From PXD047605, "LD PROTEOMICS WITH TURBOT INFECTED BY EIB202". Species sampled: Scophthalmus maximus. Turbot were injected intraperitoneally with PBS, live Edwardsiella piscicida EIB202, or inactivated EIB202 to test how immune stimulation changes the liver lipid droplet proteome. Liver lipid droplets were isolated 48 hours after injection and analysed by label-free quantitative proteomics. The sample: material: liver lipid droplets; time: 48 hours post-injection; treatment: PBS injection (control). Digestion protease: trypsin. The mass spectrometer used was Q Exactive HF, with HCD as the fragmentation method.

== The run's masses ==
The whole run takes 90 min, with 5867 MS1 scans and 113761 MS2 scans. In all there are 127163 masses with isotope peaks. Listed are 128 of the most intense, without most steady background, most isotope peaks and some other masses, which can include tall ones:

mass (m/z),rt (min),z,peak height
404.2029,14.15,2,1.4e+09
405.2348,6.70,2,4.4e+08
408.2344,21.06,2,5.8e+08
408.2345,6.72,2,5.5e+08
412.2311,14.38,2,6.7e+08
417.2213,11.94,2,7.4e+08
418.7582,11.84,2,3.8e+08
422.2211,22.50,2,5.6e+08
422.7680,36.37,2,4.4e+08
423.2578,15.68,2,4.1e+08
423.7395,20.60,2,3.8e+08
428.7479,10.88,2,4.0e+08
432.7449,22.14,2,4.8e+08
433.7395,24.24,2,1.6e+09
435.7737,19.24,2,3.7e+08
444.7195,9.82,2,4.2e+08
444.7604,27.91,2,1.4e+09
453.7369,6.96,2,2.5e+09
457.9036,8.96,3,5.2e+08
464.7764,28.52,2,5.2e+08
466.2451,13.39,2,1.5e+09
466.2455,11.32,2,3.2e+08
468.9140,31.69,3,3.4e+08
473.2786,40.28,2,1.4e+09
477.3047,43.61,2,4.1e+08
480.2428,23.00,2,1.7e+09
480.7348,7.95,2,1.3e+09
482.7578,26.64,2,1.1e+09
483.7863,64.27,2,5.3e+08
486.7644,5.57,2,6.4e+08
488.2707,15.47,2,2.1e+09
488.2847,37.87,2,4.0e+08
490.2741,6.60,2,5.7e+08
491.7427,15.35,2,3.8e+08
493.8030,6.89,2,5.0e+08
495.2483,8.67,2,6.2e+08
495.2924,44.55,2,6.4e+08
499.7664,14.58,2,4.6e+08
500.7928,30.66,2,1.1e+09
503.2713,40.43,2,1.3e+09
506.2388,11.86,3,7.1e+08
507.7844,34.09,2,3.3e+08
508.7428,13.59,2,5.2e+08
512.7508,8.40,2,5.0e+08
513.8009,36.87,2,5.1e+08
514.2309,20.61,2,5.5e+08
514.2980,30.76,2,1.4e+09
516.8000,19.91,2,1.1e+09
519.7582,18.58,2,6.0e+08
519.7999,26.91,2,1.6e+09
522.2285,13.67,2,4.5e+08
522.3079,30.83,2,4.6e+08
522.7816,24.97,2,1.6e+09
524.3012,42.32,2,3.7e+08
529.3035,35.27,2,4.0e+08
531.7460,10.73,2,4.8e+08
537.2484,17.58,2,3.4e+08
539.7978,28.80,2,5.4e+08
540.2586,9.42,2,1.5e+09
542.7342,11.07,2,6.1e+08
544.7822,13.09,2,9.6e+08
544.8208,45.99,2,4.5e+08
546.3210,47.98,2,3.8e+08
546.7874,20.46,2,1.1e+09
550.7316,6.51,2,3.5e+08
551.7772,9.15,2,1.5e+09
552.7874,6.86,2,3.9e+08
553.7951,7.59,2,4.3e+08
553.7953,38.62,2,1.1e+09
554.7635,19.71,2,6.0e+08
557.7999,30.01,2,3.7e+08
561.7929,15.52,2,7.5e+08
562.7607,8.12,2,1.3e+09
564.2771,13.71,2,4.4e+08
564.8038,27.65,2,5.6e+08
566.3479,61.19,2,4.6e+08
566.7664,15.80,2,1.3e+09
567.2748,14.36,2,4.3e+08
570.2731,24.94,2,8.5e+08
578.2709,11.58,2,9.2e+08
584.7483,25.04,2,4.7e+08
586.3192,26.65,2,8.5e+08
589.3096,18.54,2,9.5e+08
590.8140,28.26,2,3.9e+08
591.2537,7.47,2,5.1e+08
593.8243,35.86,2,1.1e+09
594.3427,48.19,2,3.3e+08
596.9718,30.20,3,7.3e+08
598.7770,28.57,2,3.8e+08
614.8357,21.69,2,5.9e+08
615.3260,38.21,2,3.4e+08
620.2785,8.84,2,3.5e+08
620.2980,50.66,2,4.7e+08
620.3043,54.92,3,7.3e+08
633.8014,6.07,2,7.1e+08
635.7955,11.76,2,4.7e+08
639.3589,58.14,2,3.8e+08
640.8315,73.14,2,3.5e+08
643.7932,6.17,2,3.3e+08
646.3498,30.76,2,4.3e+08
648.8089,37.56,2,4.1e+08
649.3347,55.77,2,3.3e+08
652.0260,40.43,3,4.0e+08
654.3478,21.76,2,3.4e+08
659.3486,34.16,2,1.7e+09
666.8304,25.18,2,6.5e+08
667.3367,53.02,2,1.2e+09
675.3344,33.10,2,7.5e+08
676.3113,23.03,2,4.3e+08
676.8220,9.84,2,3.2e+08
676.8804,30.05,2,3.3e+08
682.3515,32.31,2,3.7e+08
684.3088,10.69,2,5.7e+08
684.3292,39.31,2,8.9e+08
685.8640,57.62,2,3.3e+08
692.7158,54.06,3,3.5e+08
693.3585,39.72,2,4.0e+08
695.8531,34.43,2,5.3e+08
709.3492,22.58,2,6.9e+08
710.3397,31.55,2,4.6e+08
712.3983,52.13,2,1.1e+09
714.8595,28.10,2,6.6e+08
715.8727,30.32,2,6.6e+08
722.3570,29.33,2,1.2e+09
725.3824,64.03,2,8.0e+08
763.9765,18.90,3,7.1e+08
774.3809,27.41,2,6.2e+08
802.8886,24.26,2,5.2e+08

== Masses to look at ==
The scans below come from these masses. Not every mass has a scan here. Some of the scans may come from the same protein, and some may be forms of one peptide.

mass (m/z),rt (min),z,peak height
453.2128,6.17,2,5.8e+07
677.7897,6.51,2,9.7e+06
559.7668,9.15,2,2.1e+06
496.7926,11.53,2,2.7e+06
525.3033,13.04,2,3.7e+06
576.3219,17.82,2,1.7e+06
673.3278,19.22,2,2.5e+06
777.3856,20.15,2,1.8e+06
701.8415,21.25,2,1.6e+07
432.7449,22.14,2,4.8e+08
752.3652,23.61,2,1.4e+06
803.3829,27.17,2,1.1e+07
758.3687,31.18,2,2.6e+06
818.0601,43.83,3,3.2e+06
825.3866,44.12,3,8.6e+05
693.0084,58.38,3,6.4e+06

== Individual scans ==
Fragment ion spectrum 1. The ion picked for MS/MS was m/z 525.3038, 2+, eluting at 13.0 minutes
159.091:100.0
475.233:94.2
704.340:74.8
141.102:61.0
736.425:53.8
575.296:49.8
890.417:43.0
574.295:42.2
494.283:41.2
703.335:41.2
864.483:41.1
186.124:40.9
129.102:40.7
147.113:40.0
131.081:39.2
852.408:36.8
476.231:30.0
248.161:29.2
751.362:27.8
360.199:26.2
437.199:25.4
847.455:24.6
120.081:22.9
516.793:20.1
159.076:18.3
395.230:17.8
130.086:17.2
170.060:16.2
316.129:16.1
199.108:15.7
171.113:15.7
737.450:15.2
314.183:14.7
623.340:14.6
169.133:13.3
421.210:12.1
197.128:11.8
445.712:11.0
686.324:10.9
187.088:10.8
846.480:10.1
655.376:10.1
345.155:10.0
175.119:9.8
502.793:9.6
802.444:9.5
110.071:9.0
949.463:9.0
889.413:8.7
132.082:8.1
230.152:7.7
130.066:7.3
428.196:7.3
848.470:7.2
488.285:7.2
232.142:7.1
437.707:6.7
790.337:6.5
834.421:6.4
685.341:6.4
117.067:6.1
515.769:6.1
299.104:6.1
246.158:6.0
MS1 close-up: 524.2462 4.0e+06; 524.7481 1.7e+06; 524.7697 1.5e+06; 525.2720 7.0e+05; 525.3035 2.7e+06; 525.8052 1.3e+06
Candidates, best first:
1. [Carbamidomethyl]-KQLEVFTK (fair)
2. K[Carbamidomethyl]QLEVFTK (speculative)
Localization is not certain.
Assigned peaks for the leading candidate: [(120.081, "immonium F"), (129.102, "y(1)-H2O"), (130.086, "y(1)-NH3"), (147.113, "y(1)"), (186.124, "b(1)"), (230.152, "y(2)-H2O"), (248.161, "y(2)"), (314.183, "b(2)"), (360.199, "y(6)-NH3(2+)"), (395.230, "y(3)"), (516.793, "precursor-NH3(2+)"), (623.340, "y(5)"), (655.376, "b(5)"), (736.425, "y(6)"), (802.444, "b(6)"), (846.480, "y(7)-H2O"), (847.455, "y(7)-NH3"), (864.483, "y(7)")]

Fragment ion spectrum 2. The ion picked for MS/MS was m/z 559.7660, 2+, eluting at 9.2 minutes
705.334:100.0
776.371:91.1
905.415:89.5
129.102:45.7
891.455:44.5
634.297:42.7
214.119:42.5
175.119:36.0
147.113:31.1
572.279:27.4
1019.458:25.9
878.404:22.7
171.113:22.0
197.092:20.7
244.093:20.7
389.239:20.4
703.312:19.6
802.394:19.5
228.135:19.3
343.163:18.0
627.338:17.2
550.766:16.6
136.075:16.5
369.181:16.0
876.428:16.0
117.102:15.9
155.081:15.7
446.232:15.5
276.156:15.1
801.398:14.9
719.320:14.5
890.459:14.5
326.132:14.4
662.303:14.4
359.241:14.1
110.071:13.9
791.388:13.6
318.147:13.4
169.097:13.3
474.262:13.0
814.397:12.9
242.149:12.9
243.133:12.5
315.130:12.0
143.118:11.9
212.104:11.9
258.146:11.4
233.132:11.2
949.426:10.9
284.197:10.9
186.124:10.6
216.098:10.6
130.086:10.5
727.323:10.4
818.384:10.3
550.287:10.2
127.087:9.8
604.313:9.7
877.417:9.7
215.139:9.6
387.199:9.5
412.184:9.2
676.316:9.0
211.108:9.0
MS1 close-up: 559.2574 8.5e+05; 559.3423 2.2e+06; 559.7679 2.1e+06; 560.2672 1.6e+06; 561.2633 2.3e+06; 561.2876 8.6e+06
Candidates, best first:
1. VNEAAC[Carbamidomethyl]DLAR (firm)
Assigned peaks: [(175.119, "y(1)"), (186.124, "a(2)"), (197.092, "b(2)-NH3"), (214.119, "b(2)"), (216.098, "internal NE-CO"), (244.093, "internal NE"), (315.130, "internal NEA"), (326.132, "b(3)-NH3"), (343.163, "b(3)"), (359.241, "y(3)"), (474.262, "y(4)"), (550.766, "precursor-H2O(2+)"), (634.297, "y(5)"), (705.334, "y(6)"), (776.371, "y(7)"), (905.415, "y(8)"), (1019.458, "y(9)")]

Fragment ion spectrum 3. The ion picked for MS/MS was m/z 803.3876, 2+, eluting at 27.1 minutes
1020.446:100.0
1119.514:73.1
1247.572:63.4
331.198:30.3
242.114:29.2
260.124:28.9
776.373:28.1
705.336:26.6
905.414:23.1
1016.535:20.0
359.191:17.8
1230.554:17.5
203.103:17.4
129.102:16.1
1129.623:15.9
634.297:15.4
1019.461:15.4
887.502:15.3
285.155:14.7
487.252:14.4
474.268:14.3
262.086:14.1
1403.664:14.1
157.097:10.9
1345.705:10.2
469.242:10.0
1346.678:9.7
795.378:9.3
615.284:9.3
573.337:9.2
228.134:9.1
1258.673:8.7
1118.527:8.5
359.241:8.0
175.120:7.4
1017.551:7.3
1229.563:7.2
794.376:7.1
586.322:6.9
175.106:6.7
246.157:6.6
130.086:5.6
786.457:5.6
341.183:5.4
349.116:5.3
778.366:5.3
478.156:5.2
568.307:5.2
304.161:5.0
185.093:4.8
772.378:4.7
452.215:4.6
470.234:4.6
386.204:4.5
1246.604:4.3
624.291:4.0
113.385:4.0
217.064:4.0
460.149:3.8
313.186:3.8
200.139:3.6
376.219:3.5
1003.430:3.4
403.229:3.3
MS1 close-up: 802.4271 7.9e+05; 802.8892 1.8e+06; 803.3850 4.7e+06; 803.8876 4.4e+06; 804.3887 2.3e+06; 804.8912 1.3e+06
Compared with scan 2, the neutral mass is about 487.24 Da heavier. Shared peaks include that scan's y(1), y(3), y(4), y(5), y(6), y(7) and y(8).
Candidates, best first:
1. TTGVQVN[Deamidated]EAAC[Carbamidomethyl]DLAR (good)
Assigned peaks: [(129.102, "internal GV-CO"), (157.097, "internal GV"), (175.106, "a(2)"), (175.120, "y(1)"), (185.093, "b(2)-H2O"), (200.139, "internal VQ-CO"), (203.103, "b(2)"), (228.134, "internal VQ"), (242.114, "b(3)-H2O"), (246.157, "y(2)"), (260.124, "b(3)"), (285.155, "internal GVQ"), (331.198, "a(4)"), (341.183, "b(4)-H2O"), (359.191, "b(4)"), (359.241, "y(3)"), (386.204, "internal TGVQ"), (469.242, "b(5)-H2O"), (474.268, "y(4)"), (487.252, "b(5)"), (568.307, "b(6)-H2O"), (586.322, "b(6)"), (615.284, "y(11)-H2O(2+)"), (624.291, "y(11)(2+)"), (634.297, "y(5)"), (705.336, "y(6)"), (776.373, "y(7)"), (794.376, "precursor-H2O(2+)"), (905.414, "y(8)"), (1020.446, "y(9)"), (1119.514, "y(10)"), (1229.563, "y(11)-H2O"), (1230.554, "y(11)-NH3"), (1247.572, "y(11)"), (1403.664, "y(13)")]

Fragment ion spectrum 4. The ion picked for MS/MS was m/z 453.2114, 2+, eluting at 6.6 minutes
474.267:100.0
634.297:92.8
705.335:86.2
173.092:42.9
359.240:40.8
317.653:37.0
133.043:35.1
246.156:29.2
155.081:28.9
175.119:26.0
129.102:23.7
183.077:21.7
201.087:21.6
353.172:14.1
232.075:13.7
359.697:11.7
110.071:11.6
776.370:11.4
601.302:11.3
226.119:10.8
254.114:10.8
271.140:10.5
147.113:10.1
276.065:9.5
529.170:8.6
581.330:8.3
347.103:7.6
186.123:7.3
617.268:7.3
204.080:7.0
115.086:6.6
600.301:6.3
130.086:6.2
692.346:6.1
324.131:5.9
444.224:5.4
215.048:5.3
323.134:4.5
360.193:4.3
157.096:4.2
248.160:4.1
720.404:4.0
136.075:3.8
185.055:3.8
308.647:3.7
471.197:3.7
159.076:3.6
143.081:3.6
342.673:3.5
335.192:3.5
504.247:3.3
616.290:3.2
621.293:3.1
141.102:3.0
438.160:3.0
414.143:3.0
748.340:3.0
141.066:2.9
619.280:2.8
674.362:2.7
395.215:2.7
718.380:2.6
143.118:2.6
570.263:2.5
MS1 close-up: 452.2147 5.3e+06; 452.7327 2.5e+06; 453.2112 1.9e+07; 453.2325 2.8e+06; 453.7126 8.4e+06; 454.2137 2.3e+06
Relative to scan 2, this peptide measures about 213.11 Da lighter. Shared peaks include that scan's y(1), y(3), y(4), y(5), y(6) and y(7).
Candidates, best first:
1. EAAC[Carbamidomethyl]DLAR (firm)
Assigned peaks: [(115.086, "internal AA-CO"), (133.043, "immonium C(cam)"), (143.081, "internal AA"), (173.092, "a(2)"), (175.119, "y(1)"), (183.077, "b(2)-H2O"), (201.087, "b(2)"), (204.080, "internal AC[Carbamidomethyl]-CO"), (232.075, "internal AC[Carbamidomethyl]"), (246.156, "y(2)"), (254.114, "b(3)-H2O"), (276.065, "internal C[Carbamidomethyl]D"), (308.647, "y(5)-H2O(2+)"), (317.653, "y(5)(2+)"), (347.103, "internal AC[Carbamidomethyl]D"), (353.172, "y(6)(2+)"), (359.240, "y(3)"), (414.143, "b(4)-H2O"), (474.267, "y(4)"), (529.170, "b(5)-H2O"), (616.290, "y(5)-H2O"), (617.268, "y(5)-NH3"), (634.297, "y(5)"), (705.335, "y(6)"), (776.370, "y(7)")]

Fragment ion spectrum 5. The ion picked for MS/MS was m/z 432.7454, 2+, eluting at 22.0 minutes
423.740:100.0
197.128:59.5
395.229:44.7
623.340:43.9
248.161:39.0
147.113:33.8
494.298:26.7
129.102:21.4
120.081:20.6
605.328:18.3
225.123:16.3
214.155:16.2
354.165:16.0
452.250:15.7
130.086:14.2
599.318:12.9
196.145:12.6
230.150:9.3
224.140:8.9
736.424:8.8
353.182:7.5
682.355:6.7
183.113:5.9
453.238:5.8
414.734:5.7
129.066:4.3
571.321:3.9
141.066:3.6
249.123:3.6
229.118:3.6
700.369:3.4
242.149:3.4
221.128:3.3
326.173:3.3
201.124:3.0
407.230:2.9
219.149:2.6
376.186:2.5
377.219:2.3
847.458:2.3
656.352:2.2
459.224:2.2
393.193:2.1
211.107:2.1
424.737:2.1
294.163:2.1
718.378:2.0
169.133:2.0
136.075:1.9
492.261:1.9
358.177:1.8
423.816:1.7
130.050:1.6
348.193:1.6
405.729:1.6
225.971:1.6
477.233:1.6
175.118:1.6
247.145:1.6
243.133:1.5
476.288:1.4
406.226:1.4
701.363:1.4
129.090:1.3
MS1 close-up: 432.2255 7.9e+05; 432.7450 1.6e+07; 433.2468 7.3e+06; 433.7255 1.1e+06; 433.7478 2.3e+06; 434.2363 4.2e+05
Candidates, best first:
1. QLEVFTK (firm)
Assigned peaks: [(120.081, "immonium F"), (129.102, "y(1)-H2O"), (130.086, "y(1)-NH3"), (147.113, "y(1)"), (201.124, "internal EV-CO"), (211.107, "internal EV-H2O"), (214.155, "a(2)"), (219.149, "internal VF-CO"), (221.128, "internal FT-CO"), (224.140, "b(2)-H2O"), (225.123, "b(2)-NH3"), (229.118, "internal EV"), (230.150, "y(2)-H2O"), (242.149, "b(2)"), (243.133, "internal LE"), (247.145, "internal VF"), (248.161, "y(2)"), (249.123, "internal FT"), (348.193, "internal VFT"), (353.182, "b(3)-H2O"), (354.165, "b(3)-NH3"), (358.177, "internal EVF-H2O"), (376.186, "internal EVF"), (377.219, "y(3)-H2O"), (395.229, "y(3)"), (423.740, "precursor-H2O(2+)"), (452.250, "b(4)-H2O"), (453.238, "b(4)-NH3"), (476.288, "y(4)-H2O"), (477.233, "internal EVFT"), (494.298, "y(4)"), (599.318, "b(5)-H2O"), (605.328, "y(5)-H2O"), (623.340, "y(5)"), (700.369, "b(6)-H2O"), (718.378, "b(6)"), (736.424, "y(6)")]

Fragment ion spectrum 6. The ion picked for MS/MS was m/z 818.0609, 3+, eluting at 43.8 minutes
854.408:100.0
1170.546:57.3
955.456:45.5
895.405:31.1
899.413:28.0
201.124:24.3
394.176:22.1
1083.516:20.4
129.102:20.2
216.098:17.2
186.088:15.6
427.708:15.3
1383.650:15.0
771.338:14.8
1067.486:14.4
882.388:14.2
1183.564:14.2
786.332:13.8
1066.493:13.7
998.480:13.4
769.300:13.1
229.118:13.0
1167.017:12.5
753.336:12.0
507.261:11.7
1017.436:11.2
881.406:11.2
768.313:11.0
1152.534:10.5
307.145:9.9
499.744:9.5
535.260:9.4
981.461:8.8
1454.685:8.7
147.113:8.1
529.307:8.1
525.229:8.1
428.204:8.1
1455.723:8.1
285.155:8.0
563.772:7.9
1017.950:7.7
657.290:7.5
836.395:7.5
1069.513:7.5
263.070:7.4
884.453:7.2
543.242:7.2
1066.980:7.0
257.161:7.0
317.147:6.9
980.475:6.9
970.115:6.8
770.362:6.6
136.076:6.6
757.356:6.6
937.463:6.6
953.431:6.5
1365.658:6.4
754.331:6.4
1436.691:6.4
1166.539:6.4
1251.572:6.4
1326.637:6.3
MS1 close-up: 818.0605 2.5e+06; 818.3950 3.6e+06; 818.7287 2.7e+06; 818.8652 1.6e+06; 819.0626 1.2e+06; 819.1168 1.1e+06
Candidates, best first:
1. EVANEGDALVAGGVSQTPSYLSC[Carbamidomethyl]K (firm)
Assigned peaks: [(129.102, "y(1)-H2O"), (136.076, "immonium Y"), (147.113, "y(1)"), (186.088, "internal AN"), (201.124, "a(2)"), (216.098, "internal SQ"), (229.118, "b(2)"), (285.155, "internal VAN"), (307.145, "y(2)"), (317.147, "internal SQT"), (394.176, "y(3)"), (427.708, "y(7)(2+)"), (507.261, "y(4)"), (525.229, "b(5)-H2O"), (543.242, "b(5)"), (757.356, "y(6)"), (768.313, "b(8)-H2O"), (769.300, "b(8)-NH3"), (786.332, "b(8)"), (836.395, "y(7)-H2O"), (854.408, "y(7)"), (881.406, "b(9)-H2O"), (882.388, "b(9)-NH3"), (899.413, "b(9)"), (955.456, "y(8)"), (980.475, "b(10)-H2O"), (981.461, "b(10)-NH3"), (998.480, "b(10)"), (1066.493, "y(9)-NH3"), (1069.513, "b(11)"), (1083.516, "y(9)"), (1152.534, "y(10)-H2O"), (1166.539, "b(13)-NH3"), (1170.546, "y(10)"), (1183.564, "b(13)"), (1326.637, "y(12)"), (1365.658, "y(13)-H2O"), (1383.650, "y(13)"), (1436.691, "y(14)-H2O"), (1454.685, "y(14)")]

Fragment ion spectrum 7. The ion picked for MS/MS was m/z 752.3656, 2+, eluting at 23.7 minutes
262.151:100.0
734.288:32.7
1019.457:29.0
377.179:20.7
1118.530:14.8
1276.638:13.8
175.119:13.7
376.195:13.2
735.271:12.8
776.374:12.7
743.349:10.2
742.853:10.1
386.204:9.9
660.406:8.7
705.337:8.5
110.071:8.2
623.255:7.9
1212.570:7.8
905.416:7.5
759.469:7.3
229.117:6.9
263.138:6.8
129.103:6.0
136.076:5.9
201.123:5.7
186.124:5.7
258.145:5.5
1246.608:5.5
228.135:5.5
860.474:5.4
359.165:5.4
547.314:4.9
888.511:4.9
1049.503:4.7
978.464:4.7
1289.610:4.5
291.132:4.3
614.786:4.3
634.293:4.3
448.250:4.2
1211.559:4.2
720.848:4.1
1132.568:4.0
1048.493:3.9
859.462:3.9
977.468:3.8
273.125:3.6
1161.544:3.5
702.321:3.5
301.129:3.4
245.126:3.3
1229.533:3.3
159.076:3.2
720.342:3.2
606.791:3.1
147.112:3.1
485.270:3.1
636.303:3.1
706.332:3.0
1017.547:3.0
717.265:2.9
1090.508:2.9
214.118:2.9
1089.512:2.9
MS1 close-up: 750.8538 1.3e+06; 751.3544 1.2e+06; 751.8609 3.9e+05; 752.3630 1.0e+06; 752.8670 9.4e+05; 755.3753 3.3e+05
Relative to scan 2, the neutral mass is about 385.20 Da heavier. The peaks in common include that scan's y(1), y(5), y(6), y(7), y(8) and y(9).
Candidates, best first:
1. TGVQVNEAAC[Carbamidomethyl]DLAR (firm)
Assigned peaks: [(159.076, "b(2)"), (175.119, "y(1)"), (258.145, "b(3)"), (386.204, "b(4)"), (485.270, "b(5)"), (614.786, "y(11)-H2O(2+)"), (634.293, "y(5)"), (705.337, "y(6)"), (776.374, "y(7)"), (905.416, "y(8)"), (1019.457, "y(9)"), (1118.530, "y(10)")]

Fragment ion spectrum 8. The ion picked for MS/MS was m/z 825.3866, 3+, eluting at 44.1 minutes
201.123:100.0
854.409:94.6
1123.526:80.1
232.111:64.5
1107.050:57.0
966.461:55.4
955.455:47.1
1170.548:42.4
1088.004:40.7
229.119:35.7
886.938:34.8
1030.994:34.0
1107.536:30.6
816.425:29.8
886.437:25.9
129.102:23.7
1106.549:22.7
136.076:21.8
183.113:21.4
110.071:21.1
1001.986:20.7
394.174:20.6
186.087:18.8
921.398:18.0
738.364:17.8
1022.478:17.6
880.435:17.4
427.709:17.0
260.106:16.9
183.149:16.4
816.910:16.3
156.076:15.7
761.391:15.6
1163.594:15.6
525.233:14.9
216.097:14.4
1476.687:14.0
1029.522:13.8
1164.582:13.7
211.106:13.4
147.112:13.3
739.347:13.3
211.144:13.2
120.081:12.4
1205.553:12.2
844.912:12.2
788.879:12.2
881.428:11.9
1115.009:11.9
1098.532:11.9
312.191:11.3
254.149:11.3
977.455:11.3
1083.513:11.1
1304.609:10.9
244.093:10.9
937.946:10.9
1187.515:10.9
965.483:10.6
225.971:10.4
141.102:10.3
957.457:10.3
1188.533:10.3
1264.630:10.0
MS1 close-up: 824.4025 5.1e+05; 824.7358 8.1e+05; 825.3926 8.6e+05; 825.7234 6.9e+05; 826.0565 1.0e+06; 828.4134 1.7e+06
Candidates, best first: no confident match

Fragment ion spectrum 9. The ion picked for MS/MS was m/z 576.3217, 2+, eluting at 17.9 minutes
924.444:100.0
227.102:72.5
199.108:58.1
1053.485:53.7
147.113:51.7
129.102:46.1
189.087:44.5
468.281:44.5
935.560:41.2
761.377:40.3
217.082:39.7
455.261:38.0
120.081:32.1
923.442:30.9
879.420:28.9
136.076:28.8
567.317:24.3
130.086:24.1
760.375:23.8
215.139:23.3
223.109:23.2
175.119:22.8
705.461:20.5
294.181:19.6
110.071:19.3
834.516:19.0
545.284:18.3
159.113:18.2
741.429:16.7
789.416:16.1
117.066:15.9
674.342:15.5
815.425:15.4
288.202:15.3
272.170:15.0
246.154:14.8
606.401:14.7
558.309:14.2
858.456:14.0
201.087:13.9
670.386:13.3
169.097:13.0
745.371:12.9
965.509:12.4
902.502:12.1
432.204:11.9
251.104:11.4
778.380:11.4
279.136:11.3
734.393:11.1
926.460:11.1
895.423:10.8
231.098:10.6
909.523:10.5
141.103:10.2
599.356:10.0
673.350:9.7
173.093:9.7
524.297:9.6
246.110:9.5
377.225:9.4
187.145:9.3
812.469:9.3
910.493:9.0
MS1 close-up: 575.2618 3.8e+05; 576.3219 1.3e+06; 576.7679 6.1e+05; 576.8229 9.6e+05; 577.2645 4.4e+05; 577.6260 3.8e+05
Candidates, best first:
1. SETEVKAIFK (firm)
Assigned peaks: [(120.081, "immonium F"), (129.102, "y(1)-H2O"), (130.086, "y(1)-NH3"), (147.113, "y(1)"), (189.087, "a(2)"), (217.082, "b(2)"), (294.181, "y(2)"), (468.281, "y(8)(2+)"), (567.317, "precursor-H2O(2+)"), (606.401, "y(5)"), (674.342, "b(6)"), (705.461, "y(6)"), (745.371, "b(7)"), (834.516, "y(7)"), (858.456, "b(8)"), (935.560, "y(8)")]

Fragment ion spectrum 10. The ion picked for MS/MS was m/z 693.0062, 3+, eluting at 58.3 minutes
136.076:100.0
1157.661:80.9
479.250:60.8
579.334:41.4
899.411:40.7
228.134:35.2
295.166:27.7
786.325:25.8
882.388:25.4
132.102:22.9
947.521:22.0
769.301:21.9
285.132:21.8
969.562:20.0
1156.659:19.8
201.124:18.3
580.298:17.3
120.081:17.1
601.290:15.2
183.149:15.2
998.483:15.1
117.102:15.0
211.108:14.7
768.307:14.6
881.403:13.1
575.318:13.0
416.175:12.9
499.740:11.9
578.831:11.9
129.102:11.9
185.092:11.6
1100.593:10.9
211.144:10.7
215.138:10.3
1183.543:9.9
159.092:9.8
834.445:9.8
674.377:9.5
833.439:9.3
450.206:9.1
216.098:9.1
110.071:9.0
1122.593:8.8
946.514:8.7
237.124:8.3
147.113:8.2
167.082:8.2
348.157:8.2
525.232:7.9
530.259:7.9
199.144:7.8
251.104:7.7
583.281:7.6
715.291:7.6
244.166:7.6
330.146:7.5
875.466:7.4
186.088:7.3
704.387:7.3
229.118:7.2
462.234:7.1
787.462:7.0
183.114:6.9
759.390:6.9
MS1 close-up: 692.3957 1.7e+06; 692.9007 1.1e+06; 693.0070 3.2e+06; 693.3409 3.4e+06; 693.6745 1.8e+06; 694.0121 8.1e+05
Against scan 6, the neutral mass is about 375.16 Da lighter. Recurring here: scan 6's b(2), b(8), b(9) and b(10). Moved by the same mass: that scan's y(4) to 132.102 (y(1) here), y(7) to 479.250 (y(4) here), y(8) to 580.298 (y(5) here).
Candidates, best first:
1. EVANEGDALVAGGVSQTPSYL (firm)
Assigned peaks: [(132.102, "y(1)"), (136.076, "immonium Y"), (167.082, "internal PS-H2O"), (185.092, "internal PS"), (186.088, "internal AN"), (201.124, "a(2)"), (211.108, "b(2)-H2O"), (216.098, "internal SQ"), (228.134, "internal VAG"), (229.118, "b(2)"), (251.104, "internal SY"), (295.166, "y(2)"), (330.146, "internal PSY-H2O"), (348.157, "internal PSY"), (479.250, "y(4)"), (525.232, "b(5)-H2O"), (580.298, "y(5)"), (715.291, "b(7)"), (769.301, "b(8)-NH3"), (786.325, "b(8)"), (881.403, "b(9)-H2O"), (882.388, "b(9)-NH3"), (899.411, "b(9)"), (998.483, "b(10)")]

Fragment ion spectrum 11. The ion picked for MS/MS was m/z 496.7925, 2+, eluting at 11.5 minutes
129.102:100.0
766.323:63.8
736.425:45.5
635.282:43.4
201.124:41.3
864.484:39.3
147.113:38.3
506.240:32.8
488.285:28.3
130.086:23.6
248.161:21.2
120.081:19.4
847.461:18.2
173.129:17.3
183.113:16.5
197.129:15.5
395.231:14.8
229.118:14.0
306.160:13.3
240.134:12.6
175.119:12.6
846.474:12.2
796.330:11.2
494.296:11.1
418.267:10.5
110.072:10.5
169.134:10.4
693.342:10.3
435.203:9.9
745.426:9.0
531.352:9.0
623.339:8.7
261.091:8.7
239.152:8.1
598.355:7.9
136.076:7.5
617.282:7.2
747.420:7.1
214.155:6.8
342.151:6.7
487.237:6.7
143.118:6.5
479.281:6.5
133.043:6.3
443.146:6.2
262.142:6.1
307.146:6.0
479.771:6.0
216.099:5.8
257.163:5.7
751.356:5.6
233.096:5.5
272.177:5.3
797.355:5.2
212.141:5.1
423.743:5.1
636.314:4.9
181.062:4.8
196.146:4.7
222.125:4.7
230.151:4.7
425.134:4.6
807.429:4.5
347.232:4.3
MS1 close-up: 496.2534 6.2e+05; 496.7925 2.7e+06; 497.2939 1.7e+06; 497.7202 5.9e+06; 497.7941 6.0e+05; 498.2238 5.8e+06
Compared with scan 5, the neutral mass is about 128.09 Da heavier. Recurring here: scan 5's y(1), y(2), y(3), y(4), y(5) and y(6). Moved by the same mass: that scan's b(6) to 846.474 (b(7) here).
Candidates, best first:
1. KQLEVFTK (firm)
Assigned peaks: [(120.081, "immonium F"), (129.102, "y(1)-H2O"), (130.086, "y(1)-NH3"), (147.113, "y(1)"), (230.151, "y(2)-H2O"), (239.152, "b(2)-H2O"), (240.134, "b(2)-NH3"), (248.161, "y(2)"), (257.163, "b(2)"), (395.231, "y(3)"), (423.743, "b(7)(2+)"), (488.285, "precursor-NH3(2+)"), (494.296, "y(4)"), (598.355, "b(5)"), (623.339, "y(5)"), (736.425, "y(6)"), (745.426, "b(6)"), (846.474, "b(7)"), (847.461, "y(7)-NH3"), (864.484, "y(7)")]
Likely also present: EVMEAEMR/2 at m/z 497.72, with y(1) 175.119, b(2) 229.118, y(2) 306.160, y(3) 435.203, y(4) 506.240, y(5) 635.282, y(6) 766.323

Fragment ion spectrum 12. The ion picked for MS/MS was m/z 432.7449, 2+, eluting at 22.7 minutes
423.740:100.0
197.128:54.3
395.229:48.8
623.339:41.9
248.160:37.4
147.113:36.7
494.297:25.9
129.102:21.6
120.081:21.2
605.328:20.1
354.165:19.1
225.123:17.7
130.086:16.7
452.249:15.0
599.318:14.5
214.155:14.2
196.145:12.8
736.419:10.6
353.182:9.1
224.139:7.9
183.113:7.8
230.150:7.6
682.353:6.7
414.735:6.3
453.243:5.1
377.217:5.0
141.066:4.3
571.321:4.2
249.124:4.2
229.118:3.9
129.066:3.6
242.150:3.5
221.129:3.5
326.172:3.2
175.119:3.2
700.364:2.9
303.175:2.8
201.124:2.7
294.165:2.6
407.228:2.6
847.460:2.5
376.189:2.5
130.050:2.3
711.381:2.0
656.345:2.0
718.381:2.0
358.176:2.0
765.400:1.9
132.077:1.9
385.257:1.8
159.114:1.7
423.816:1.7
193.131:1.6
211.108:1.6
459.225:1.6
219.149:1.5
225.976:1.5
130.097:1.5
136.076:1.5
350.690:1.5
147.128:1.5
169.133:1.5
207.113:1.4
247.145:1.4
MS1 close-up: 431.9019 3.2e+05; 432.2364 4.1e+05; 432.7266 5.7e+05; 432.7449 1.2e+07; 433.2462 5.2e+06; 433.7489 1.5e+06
Same precursor as scan 5. Shared peaks include scan 5's b(2), b(6), y(1), y(2), y(3), y(4), y(5) and y(6).
Candidates, best first:
1. QLEVFTK (firm)
Assigned peaks: [(120.081, "immonium F"), (129.102, "y(1)-H2O"), (130.086, "y(1)-NH3"), (147.113, "y(1)"), (201.124, "internal EV-CO"), (211.108, "internal EV-H2O"), (214.155, "a(2)"), (219.149, "internal VF-CO"), (221.129, "internal FT-CO"), (224.139, "b(2)-H2O"), (225.123, "b(2)-NH3"), (229.118, "internal EV"), (230.150, "y(2)-H2O"), (242.150, "b(2)"), (247.145, "internal VF"), (248.160, "y(2)"), (249.124, "internal FT"), (353.182, "b(3)-H2O"), (354.165, "b(3)-NH3"), (358.176, "internal EVF-H2O"), (376.189, "internal EVF"), (377.217, "y(3)-H2O"), (395.229, "y(3)"), (423.740, "precursor-H2O(2+)"), (452.249, "b(4)-H2O"), (494.297, "y(4)"), (599.318, "b(5)-H2O"), (605.328, "y(5)-H2O"), (623.339, "y(5)"), (700.364, "b(6)-H2O"), (718.381, "b(6)"), (736.419, "y(6)")]

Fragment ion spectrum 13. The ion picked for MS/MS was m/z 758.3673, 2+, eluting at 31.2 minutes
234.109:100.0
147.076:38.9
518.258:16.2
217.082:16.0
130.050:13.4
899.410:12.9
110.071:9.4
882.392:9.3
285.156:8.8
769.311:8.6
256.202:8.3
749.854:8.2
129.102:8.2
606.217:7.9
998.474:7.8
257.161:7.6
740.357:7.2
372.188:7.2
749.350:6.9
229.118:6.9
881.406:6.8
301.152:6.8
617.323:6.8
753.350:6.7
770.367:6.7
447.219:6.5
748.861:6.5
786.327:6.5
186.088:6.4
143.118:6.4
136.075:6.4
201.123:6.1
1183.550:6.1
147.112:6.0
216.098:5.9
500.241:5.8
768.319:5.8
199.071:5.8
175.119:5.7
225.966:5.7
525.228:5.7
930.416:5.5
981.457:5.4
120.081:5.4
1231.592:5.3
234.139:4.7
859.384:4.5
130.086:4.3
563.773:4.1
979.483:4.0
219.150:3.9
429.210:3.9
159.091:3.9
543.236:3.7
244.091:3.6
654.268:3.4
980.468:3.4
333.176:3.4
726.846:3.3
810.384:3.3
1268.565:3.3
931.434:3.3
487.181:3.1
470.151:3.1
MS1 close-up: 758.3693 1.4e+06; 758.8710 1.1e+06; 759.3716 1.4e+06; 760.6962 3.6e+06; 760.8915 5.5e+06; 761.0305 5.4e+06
Compared with scan 10, this peptide measures about 561.28 Da lighter. The peaks in common include that scan's b(2), b(8), b(9) and b(10).
Candidates, best first:
1. EVANEGDALVAGGVSQ (firm)
Assigned peaks: [(130.050, "y(1)-NH3"), (147.076, "y(1)"), (186.088, "internal AN"), (201.123, "a(2)"), (216.098, "y(2)-H2O"), (217.082, "y(2)-NH3"), (229.118, "b(2)"), (234.109, "y(2)"), (244.091, "internal NE"), (285.156, "internal VAN"), (301.152, "internal GGVS"), (333.176, "y(3)"), (372.188, "y(4)-H2O"), (429.210, "y(5)-H2O"), (447.219, "y(5)"), (500.241, "y(6)-H2O"), (518.258, "y(6)"), (525.228, "b(5)-H2O"), (543.236, "b(5)"), (617.323, "y(7)"), (749.854, "precursor-NH3(2+)"), (768.319, "b(8)-H2O"), (786.327, "b(8)"), (881.406, "b(9)-H2O"), (899.410, "b(9)"), (980.468, "b(10)-H2O"), (981.457, "b(10)-NH3"), (998.474, "b(10)"), (1183.550, "b(13)")]

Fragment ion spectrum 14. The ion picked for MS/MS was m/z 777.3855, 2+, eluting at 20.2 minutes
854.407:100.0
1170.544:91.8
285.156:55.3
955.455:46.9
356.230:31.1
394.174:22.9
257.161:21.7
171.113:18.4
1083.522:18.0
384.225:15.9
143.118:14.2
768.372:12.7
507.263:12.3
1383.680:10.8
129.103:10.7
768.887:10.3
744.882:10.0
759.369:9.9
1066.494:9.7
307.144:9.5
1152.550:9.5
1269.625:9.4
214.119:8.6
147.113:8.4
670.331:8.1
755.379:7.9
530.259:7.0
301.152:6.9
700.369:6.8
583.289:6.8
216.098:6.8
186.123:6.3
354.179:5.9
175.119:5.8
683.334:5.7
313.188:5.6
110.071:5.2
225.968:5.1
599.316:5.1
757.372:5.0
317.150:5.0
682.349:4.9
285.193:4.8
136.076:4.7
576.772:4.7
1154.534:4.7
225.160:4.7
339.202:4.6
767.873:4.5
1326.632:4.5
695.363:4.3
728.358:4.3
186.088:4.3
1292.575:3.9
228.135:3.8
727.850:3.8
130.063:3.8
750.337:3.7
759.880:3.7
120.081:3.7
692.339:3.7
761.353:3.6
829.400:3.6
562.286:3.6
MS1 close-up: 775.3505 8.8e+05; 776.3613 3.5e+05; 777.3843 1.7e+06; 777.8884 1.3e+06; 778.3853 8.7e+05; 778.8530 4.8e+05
Compared with scan 6, the neutral mass is about 898.40 Da lighter. The peaks in common include that scan's y(3), y(4), y(7), y(8), y(9), y(10), y(12) and y(13). Moved by the same mass: that scan's b(11) to 171.113 (b(2) here), b(13) to 285.156 (b(4) here).
Candidates, best first:
1. VAGGVSQTPSYLSC[Carbamidomethyl]K (firm)
Assigned peaks: [(129.103, "y(1)-H2O"), (136.076, "immonium Y"), (143.118, "a(2)"), (147.113, "y(1)"), (171.113, "b(2)"), (186.088, "internal AGG"), (214.119, "internal GGV"), (216.098, "internal SQ"), (228.135, "b(3)"), (257.161, "a(4)"), (285.156, "b(4)"), (301.152, "internal GGVS"), (307.144, "y(2)"), (356.230, "a(5)"), (384.225, "b(5)"), (394.174, "y(3)"), (507.263, "y(4)"), (576.772, "y(10)-H2O(2+)"), (599.316, "b(7)"), (670.331, "y(5)"), (682.349, "b(8)-H2O"), (683.334, "b(8)-NH3"), (692.339, "y(13)(2+)"), (700.369, "b(8)"), (727.850, "y(14)(2+)"), (728.358, "y(14)(2+) iso1"), (768.372, "precursor-H2O(2+)"), (768.887, "precursor-NH3(2+)"), (854.407, "y(7)"), (955.455, "y(8)"), (1066.494, "y(9)-NH3"), (1083.522, "y(9)"), (1152.550, "y(10)-H2O"), (1170.544, "y(10)"), (1269.625, "y(11)"), (1326.632, "y(12)"), (1383.680, "y(13)")]

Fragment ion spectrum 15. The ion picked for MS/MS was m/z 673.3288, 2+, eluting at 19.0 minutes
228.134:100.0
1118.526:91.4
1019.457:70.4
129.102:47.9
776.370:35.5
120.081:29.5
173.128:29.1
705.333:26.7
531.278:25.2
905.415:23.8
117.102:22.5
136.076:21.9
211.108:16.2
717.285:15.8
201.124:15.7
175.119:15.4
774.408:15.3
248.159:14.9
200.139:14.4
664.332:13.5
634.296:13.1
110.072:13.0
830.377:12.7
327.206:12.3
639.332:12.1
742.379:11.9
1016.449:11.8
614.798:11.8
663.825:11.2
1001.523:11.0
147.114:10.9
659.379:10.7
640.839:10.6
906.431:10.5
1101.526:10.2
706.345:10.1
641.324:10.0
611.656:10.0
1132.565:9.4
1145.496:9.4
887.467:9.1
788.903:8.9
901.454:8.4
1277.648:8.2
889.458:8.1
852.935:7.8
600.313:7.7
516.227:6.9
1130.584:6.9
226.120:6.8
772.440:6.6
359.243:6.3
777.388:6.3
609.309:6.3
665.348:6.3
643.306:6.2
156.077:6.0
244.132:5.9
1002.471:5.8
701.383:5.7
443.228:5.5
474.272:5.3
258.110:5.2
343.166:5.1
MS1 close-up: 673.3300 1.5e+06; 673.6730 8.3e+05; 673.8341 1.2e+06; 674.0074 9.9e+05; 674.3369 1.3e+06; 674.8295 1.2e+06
Relative to scan 7, this peptide measures about 158.07 Da lighter. The peaks in common include scan 7's y(1), y(5), y(6), y(7), y(8), y(9) and y(10). Shifted by that mass: that scan's b(4) to 228.134 (b(2) here), b(5) to 327.206 (b(3) here).
Candidates, best first:
1. VQVNEAAC[Carbamidomethyl]DLAR (firm)
Assigned peaks: [(175.119, "y(1)"), (200.139, "a(2)"), (211.108, "b(2)-NH3"), (228.134, "b(2)"), (327.206, "b(3)"), (359.243, "y(3)"), (474.272, "y(4)"), (614.798, "y(11)-H2O(2+)"), (634.296, "y(5)"), (641.324, "b(6)"), (664.332, "precursor-H2O(2+)"), (705.333, "y(6)"), (776.370, "y(7)"), (905.415, "y(8)"), (1019.457, "y(9)"), (1118.526, "y(10)")]

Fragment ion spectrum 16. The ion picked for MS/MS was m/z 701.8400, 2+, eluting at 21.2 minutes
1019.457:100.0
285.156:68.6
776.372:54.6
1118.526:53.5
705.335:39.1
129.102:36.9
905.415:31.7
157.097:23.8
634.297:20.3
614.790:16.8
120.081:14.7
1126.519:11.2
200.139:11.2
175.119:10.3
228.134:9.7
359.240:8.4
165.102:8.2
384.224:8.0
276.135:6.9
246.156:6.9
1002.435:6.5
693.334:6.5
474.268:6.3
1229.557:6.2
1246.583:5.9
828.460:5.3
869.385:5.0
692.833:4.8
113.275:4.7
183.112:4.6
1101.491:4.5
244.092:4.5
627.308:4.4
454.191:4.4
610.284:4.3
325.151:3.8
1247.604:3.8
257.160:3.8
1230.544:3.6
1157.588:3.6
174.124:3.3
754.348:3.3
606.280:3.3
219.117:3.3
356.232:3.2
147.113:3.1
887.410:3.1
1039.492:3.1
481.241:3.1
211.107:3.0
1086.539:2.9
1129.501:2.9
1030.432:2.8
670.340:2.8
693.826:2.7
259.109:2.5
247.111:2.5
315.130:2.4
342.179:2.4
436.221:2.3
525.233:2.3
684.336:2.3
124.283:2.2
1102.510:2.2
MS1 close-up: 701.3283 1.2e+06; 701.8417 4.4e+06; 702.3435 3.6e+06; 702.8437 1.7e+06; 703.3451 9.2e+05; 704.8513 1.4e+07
Relative to scan 15, the neutral mass is about 57.02 Da heavier. Shared peaks include that scan's y(3), y(4), y(5), y(6), y(7), y(8), y(9) and y(10). Shifted by that mass: that scan's b(2) to 285.156 (b(3) here), b(3) to 384.224 (b(4) here).
Candidates, best first:
1. GVQVNEAAC[Carbamidomethyl]DLAR (firm)
Assigned peaks: [(129.102, "a(2)"), (157.097, "b(2)"), (175.119, "y(1)"), (200.139, "internal VQ-CO"), (228.134, "internal VQ"), (244.092, "internal NE"), (246.156, "y(2)"), (257.160, "a(3)"), (285.156, "b(3)"), (315.130, "internal NEA"), (342.179, "internal QVN"), (356.232, "a(4)"), (359.240, "y(3)"), (384.224, "b(4)"), (474.268, "y(4)"), (481.241, "b(5)-NH3"), (610.284, "b(6)-NH3"), (614.790, "y(11)-H2O(2+)"), (627.308, "b(6)"), (634.297, "y(5)"), (692.833, "precursor-H2O(2+)"), (693.334, "precursor-NH3(2+)"), (705.335, "y(6)"), (776.372, "y(7)"), (887.410, "y(8)-H2O"), (905.415, "y(8)"), (1002.435, "y(9)-NH3"), (1019.457, "y(9)"), (1101.491, "y(10)-NH3"), (1118.526, "y(10)"), (1229.557, "y(11)-NH3"), (1246.583, "y(11)")]

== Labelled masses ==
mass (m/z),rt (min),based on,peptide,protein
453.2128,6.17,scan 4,EAAC[Carbamidomethyl]DLAR,Hcy-binding domain-containing protein (A0A6A4SN23)
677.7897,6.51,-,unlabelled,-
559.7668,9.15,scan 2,VNEAAC[Carbamidomethyl]DLAR,Hcy-binding domain-containing protein (A0A6A4SN23)
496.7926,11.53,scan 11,KQLEVFTK,Hcy-binding domain-containing protein (A0A6A4SN23)
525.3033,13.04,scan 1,[Carbamidomethyl]-KQLEVFTK (site uncertain),Hcy-binding domain-containing protein (A0A6A4SN23)
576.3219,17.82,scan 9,SETEVKAIFK,Hcy-binding domain-containing protein (A0A6A4SN23)
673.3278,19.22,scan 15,VQVNEAAC[Carbamidomethyl]DLAR,Hcy-binding domain-containing protein (A0A6A4SN23)
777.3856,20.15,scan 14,VAGGVSQTPSYLSC[Carbamidomethyl]K,Hcy-binding domain-containing protein (A0A6A4SN23)
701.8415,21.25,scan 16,GVQVNEAAC[Carbamidomethyl]DLAR,Hcy-binding domain-containing protein (A0A6A4SN23)
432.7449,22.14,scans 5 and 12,QLEVFTK,Hcy-binding domain-containing protein (A0A6A4SN23)
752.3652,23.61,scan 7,TGVQVNEAAC[Carbamidomethyl]DLAR,Hcy-binding domain-containing protein (A0A6A4SN23)
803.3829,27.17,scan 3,TTGVQVN[Deamidated]EAAC[Carbamidomethyl]DLAR,Hcy-binding domain-containing protein (A0A6A4SN23)
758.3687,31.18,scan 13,EVANEGDALVAGGVSQ,Hcy-binding domain-containing protein (A0A6A4SN23)
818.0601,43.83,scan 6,EVANEGDALVAGGVSQTPSYLSC[Carbamidomethyl]K,Hcy-binding domain-containing protein (A0A6A4SN23)
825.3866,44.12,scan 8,unlabelled,-
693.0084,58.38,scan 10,EVANEGDALVAGGVSQTPSYL,Hcy-binding domain-containing protein (A0A6A4SN23)

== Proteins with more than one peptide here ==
- Scans 1, 2, 3, 4, 5, 6, 7, 9, 10, 11, 12, 13, 14, 15 and 16: 13 peptides of Hcy-binding domain-containing protein (F2P81_014125, A0A6A4SN23). These scans cover residues 128-184 of its 442 residues.